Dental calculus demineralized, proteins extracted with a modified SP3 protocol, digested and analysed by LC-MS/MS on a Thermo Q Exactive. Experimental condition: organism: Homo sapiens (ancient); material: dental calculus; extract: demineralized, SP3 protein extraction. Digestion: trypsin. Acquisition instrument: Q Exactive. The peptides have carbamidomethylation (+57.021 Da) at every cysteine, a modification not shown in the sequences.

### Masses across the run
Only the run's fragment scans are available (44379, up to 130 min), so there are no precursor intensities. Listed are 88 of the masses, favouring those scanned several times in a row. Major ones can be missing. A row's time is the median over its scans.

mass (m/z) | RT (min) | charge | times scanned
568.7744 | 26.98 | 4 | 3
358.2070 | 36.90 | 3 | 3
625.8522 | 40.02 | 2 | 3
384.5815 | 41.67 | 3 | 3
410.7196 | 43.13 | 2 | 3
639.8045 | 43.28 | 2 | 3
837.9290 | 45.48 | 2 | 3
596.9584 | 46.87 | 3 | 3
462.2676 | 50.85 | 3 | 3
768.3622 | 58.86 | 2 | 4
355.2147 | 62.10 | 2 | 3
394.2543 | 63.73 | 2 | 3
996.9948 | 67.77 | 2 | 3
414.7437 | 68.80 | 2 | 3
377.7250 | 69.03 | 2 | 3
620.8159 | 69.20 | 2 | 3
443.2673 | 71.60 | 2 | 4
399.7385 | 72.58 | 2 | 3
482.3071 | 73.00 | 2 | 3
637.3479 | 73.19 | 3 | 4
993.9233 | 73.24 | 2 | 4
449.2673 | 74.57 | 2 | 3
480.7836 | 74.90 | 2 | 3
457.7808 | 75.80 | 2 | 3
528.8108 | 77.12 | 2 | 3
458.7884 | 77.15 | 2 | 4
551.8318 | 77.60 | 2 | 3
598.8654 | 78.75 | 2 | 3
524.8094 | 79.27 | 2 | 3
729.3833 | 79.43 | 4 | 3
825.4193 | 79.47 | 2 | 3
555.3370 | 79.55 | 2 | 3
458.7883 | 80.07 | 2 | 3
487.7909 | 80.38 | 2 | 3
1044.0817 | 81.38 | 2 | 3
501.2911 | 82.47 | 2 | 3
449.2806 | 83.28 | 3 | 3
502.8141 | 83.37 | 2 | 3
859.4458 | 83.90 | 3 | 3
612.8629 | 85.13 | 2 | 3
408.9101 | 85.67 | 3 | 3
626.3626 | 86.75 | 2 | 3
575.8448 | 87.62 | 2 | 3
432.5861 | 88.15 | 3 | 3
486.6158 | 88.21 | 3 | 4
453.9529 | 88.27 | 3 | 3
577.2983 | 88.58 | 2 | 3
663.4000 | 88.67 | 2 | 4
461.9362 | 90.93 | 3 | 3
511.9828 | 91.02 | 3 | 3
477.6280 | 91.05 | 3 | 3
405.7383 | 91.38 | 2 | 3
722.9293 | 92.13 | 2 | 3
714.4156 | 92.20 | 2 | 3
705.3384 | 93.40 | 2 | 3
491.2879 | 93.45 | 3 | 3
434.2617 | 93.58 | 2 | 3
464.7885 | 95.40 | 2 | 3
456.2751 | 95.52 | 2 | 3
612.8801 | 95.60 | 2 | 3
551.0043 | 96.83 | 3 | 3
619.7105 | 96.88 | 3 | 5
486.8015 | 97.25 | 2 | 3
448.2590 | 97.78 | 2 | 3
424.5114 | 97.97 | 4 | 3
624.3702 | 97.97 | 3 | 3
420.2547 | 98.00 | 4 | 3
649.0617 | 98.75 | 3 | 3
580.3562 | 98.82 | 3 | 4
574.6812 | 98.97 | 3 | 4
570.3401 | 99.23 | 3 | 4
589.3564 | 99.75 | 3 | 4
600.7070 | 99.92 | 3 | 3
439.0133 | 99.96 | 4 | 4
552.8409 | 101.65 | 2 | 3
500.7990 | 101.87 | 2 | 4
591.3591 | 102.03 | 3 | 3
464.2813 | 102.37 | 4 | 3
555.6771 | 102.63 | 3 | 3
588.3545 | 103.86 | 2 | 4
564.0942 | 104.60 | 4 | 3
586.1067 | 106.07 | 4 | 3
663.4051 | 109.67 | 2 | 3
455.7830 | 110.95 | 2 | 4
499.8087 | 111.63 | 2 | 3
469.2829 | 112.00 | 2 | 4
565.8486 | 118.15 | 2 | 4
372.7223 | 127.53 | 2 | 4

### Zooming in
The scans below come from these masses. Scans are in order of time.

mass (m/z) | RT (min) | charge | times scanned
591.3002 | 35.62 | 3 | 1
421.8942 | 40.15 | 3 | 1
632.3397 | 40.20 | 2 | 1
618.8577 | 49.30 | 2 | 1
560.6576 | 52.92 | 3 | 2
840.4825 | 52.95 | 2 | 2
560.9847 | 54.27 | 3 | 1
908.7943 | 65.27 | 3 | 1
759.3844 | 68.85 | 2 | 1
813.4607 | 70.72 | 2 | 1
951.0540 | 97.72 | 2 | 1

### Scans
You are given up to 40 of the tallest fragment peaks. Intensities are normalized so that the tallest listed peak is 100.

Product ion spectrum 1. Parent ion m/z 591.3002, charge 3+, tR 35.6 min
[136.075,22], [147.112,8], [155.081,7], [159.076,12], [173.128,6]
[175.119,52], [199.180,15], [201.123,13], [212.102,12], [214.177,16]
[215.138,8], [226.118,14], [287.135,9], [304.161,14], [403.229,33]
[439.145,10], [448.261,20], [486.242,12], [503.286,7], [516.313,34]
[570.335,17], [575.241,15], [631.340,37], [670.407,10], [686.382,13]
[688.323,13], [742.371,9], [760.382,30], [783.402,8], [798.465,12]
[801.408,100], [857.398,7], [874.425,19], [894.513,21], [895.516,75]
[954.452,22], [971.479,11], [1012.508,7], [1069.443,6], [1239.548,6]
Peak assignments:
175.12 → y1
199.18 → a2
212.10 → int PN
287.14 → y2-NH3
304.16 → y2
403.23 → y3
486.24 → y8^2
516.31 → y4
631.34 → y5
686.38 → b6
742.37 → y6-H2O
760.38 → y6
783.40 → b7-H2O
801.41 → b7
857.40 → y7-NH3
874.43 → y7
954.45 → y8-NH3
971.48 → y8
1012.51 → b9
1239.55 → b11-NH3
Candidate: IIRSSEDPNEDIVER
Reliability: confident

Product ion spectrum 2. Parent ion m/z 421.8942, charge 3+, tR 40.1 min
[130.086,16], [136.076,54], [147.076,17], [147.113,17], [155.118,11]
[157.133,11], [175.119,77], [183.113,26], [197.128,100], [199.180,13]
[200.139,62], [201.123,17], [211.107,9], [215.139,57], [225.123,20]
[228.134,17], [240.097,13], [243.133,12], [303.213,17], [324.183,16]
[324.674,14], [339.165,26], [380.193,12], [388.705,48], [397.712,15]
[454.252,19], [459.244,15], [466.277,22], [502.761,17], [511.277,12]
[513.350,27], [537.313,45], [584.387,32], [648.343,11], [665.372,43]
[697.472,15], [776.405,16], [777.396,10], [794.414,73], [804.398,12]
Peak assignments:
136.08 → imm(Y)
175.12 → y1
200.14 → int LN-CO
215.14 → a2
225.12 → b2-H2O
228.13 → int LN
243.13 → b2
303.21 → y2
324.67 → y5-NH3^2
339.17 → b3-H2O
388.71 → y6-H2O^2
397.71 → y6^2
454.25 → y7^2
466.28 → y3
502.76 → y8-NH3^2
511.28 → y8^2
537.31 → y4
648.34 → y5-NH3
665.37 → y5
776.41 → y6-H2O
794.41 → y6
Candidate: ELNIEQAYKR
Reliability: confident

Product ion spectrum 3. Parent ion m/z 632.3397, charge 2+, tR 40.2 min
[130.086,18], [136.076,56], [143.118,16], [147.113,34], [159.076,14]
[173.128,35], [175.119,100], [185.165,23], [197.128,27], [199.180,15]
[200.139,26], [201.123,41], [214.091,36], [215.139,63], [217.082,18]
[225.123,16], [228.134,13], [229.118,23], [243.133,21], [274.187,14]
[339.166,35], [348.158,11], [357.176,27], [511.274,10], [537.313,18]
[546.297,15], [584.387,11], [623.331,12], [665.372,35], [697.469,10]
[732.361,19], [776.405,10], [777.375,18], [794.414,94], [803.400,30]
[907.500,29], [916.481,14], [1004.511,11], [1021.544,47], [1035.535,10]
Same neutral mass as scan 2, in a different charge state and at about the same time. Recurring here: scan 2's b2, y1, y4, y5, y6 and y8^2.
Peak assignments:
136.08 → imm(Y)
175.12 → y1
200.14 → int LN-CO
215.14 → a2
225.12 → b2-H2O
228.13 → int LN
243.13 → b2
339.17 → b3-H2O
357.18 → b3
511.27 → y8^2
537.31 → y4
623.33 → precursor-H2O^2
665.37 → y5
776.41 → y6-H2O
794.41 → y6
907.50 → y7
1004.51 → y8-NH3
1021.54 → y8
Candidate: ELNIEQAYKR
Reliability: confident

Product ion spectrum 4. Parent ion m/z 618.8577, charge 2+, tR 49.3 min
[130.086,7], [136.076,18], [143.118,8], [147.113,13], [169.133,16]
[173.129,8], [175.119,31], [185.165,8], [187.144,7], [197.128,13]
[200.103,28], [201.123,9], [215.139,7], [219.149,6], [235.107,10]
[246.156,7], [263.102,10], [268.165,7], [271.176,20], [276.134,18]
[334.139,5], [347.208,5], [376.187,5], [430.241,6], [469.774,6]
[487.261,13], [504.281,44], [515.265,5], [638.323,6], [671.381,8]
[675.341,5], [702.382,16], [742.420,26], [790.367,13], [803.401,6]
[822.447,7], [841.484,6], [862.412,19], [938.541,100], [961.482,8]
Peak assignments:
175.12 → y1
200.10 → b3
246.16 → y2
268.17 → int PVA
430.24 → y4
469.77 → y10^2
671.38 → y7
742.42 → y8
841.48 → y9
938.54 → y10
Candidate: AAGVPVAGALSPAR
Reliability: confident

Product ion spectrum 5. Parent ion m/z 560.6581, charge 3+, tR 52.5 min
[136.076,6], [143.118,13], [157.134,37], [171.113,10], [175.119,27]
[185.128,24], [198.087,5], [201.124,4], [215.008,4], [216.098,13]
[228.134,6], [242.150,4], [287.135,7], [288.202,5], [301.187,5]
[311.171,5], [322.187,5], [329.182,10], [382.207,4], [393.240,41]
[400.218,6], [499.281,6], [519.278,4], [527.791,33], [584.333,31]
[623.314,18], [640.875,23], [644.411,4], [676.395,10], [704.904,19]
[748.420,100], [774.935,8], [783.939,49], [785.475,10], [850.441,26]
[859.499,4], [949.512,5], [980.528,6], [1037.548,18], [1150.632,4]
Peak assignments:
143.12 → int LG-CO
157.13 → a2
171.11 → int LG
175.12 → y1
185.13 → b2
198.09 → int ASG-H2O
216.10 → int ASG
228.13 → int NL
242.15 → int GAL
287.14 → int ASGA
288.20 → y2
301.19 → a4
311.17 → b4-H2O
329.18 → b4
382.21 → b5-H2O
393.24 → y6^2
400.22 → b5
499.28 → y8^2
519.28 → y9-NH3^2
527.79 → y9^2
584.33 → y10^2
640.88 → y11^2
676.40 → y12^2
704.90 → y13^2
748.42 → y14^2
774.94 → y15-H2O^2
783.94 → y15^2
785.48 → y6
980.53 → y8-NH3
1037.55 → y9-NH3
1150.63 → y10-NH3
Candidate: IASGALLGPDQRVNLR
Reliability: confident

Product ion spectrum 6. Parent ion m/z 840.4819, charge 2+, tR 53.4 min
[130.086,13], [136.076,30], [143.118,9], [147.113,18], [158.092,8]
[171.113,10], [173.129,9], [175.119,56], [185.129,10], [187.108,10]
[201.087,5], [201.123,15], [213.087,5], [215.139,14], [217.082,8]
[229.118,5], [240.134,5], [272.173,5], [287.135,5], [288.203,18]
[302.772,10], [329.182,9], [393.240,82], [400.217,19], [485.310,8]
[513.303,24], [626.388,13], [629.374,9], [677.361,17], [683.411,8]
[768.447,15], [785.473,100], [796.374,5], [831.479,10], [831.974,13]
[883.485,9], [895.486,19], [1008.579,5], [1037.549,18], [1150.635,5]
The same neutral mass as scan 5, at another charge. The peaks in common include scan 5's b2, b4, b5, y1, y2 and y6.
Peak assignments:
143.12 → int LG-CO
158.09 → y1-NH3
171.11 → int LG
175.12 → y1
185.13 → b2
213.09 → int PD
287.14 → int ASGA
288.20 → y2
329.18 → b4
400.22 → b5
485.31 → a6
513.30 → b6
626.39 → b7
683.41 → b8
768.45 → y6-NH3
785.47 → y6
831.48 → precursor-H2O^2
831.97 → precursor-NH3^2
895.49 → b10
1037.55 → y9-NH3
1150.64 → y10-NH3
Candidate: IASGALLGPDQRVNLR
Reliability: confident

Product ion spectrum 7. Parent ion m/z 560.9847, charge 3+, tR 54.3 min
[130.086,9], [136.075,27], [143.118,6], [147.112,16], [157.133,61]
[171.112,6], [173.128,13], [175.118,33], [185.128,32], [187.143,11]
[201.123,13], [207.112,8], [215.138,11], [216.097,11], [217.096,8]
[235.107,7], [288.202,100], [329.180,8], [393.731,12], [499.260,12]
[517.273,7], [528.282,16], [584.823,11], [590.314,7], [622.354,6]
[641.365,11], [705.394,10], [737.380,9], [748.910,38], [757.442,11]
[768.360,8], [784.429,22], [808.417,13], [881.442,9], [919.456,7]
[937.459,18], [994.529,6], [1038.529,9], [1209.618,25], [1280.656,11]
Compared with scan 5, this peptide measures about 0.98 Da heavier. Recurring here: scan 5's b2, b4, y1 and y2. Shifted by that mass, divided by the ion's charge: scan 5's y6^2 to 393.73, y9^2 to 528.28, y10^2 to 584.82, y11^2 to 641.37, y13^2 to 705.39.
Peak assignments:
143.12 → int LG-CO
157.13 → a2
171.11 → int LG
175.12 → y1
185.13 → b2
216.10 → int ASG
288.20 → y2
329.18 → b4
393.73 → y6^2
499.26 → int DQRV
528.28 → y9^2
584.82 → y10^2
641.37 → y11^2
705.39 → y13^2
748.91 → y14^2
784.43 → y15^2
1038.53 → y9-NH3
Candidate: IASGALLGPDQRVN[+0.9840]LR
Reliability: fairly confident

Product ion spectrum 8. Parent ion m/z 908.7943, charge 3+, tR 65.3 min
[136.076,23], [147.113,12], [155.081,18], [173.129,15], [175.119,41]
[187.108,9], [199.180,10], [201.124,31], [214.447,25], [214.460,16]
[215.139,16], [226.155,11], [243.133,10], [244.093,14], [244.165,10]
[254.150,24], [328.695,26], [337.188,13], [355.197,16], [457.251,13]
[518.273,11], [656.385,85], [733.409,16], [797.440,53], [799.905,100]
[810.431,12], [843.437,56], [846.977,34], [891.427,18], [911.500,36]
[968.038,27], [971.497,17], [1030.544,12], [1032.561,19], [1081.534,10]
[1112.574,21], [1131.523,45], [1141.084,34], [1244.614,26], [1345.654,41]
Peak assignments:
173.13 → a2
175.12 → y1
201.12 → b2
215.14 → int IT
243.13 → int EL
244.09 → int DQ
328.70 → y5^2
656.39 → y5
733.41 → y13^2
797.44 → y15^2
846.98 → y16^2
911.50 → y17^2
968.04 → y18^2
1032.56 → y19^2
1112.57 → y20^2
1141.08 → y21^2
Candidate: LSDQGCELEVGAPANITVVDPEVRR
Reliability: fairly confident

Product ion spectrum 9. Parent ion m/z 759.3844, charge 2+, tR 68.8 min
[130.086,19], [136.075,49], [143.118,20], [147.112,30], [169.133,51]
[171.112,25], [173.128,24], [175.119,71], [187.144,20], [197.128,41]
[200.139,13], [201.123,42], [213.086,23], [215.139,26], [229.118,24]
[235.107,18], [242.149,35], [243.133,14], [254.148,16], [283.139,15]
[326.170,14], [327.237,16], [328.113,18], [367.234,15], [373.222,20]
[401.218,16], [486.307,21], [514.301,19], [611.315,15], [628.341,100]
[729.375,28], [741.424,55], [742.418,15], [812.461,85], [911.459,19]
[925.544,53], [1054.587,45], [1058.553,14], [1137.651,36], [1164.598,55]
Peak assignments:
175.12 → y1
611.32 → y5-NH3
628.34 → y5
741.42 → y6
812.46 → y7
925.54 → y8
1054.59 → y9
Candidate: GGDSFEIALPEQVR
Reliability: fairly confident

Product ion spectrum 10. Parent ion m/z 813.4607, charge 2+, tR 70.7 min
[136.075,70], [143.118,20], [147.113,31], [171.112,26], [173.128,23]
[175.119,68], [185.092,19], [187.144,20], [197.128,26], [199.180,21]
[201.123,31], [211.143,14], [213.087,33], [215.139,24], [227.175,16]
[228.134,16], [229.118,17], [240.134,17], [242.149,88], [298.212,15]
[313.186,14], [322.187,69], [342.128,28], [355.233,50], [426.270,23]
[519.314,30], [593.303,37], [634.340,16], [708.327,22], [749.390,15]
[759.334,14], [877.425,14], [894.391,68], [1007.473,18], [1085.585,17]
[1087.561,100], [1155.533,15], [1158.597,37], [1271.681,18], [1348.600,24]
Peak assignments:
147.11 → y1
201.12 → y2-NH3
242.15 → b2
298.21 → int LLA
355.23 → b3
426.27 → int QLLA
519.31 → y5
634.34 → y6
877.43 → y8
1087.56 → y10
1158.60 → y11
1271.68 → y12
Candidate: IQLLAPLNEN[+0.9840]STIAK
Reliability: fairly confident

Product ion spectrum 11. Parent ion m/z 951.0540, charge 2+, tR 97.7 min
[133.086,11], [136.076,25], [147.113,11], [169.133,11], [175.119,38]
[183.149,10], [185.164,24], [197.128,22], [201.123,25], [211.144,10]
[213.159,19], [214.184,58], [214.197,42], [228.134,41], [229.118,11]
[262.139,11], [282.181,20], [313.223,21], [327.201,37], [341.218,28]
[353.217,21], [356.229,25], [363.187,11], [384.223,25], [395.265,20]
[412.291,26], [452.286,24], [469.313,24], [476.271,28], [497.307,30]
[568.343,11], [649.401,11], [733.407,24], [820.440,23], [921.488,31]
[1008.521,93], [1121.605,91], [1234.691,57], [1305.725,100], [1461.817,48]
Peak assignments:
147.11 → y1
185.16 → a2
201.12 → int LS
213.16 → b2
228.13 → int LGG
262.14 → y2
327.20 → b4
341.22 → int LGGL
363.19 → y3
469.31 → a6
476.27 → y4
497.31 → b6
649.40 → b8-H2O
733.41 → y7
820.44 → y8
921.49 → y9
1008.52 → y10
1121.61 → y11
1234.69 → y12
1305.73 → y13
1461.82 → y15
Candidate: VLGGLGVAILSTSSGLLTDK
Reliability: confident

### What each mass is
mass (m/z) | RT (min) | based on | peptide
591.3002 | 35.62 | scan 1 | IIRSSEDPNEDIVER
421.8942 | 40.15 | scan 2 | ELNIEQAYKR
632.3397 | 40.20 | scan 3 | ELNIEQAYKR
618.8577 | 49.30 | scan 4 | AAGVPVAGALSPAR
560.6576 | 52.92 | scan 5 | IASGALLGPDQRVNLR
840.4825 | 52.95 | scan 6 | IASGALLGPDQRVNLR
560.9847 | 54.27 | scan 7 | IASGALLGPDQRVN[+0.9840]LR
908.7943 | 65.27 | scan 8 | LSDQGCELEVGAPANITVVDPEVRR
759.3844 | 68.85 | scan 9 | GGDSFEIALPEQVR
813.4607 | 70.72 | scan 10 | IQLLAPLNEN[+0.9840]STIAK
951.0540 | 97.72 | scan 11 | VLGGLGVAILSTSSGLLTDK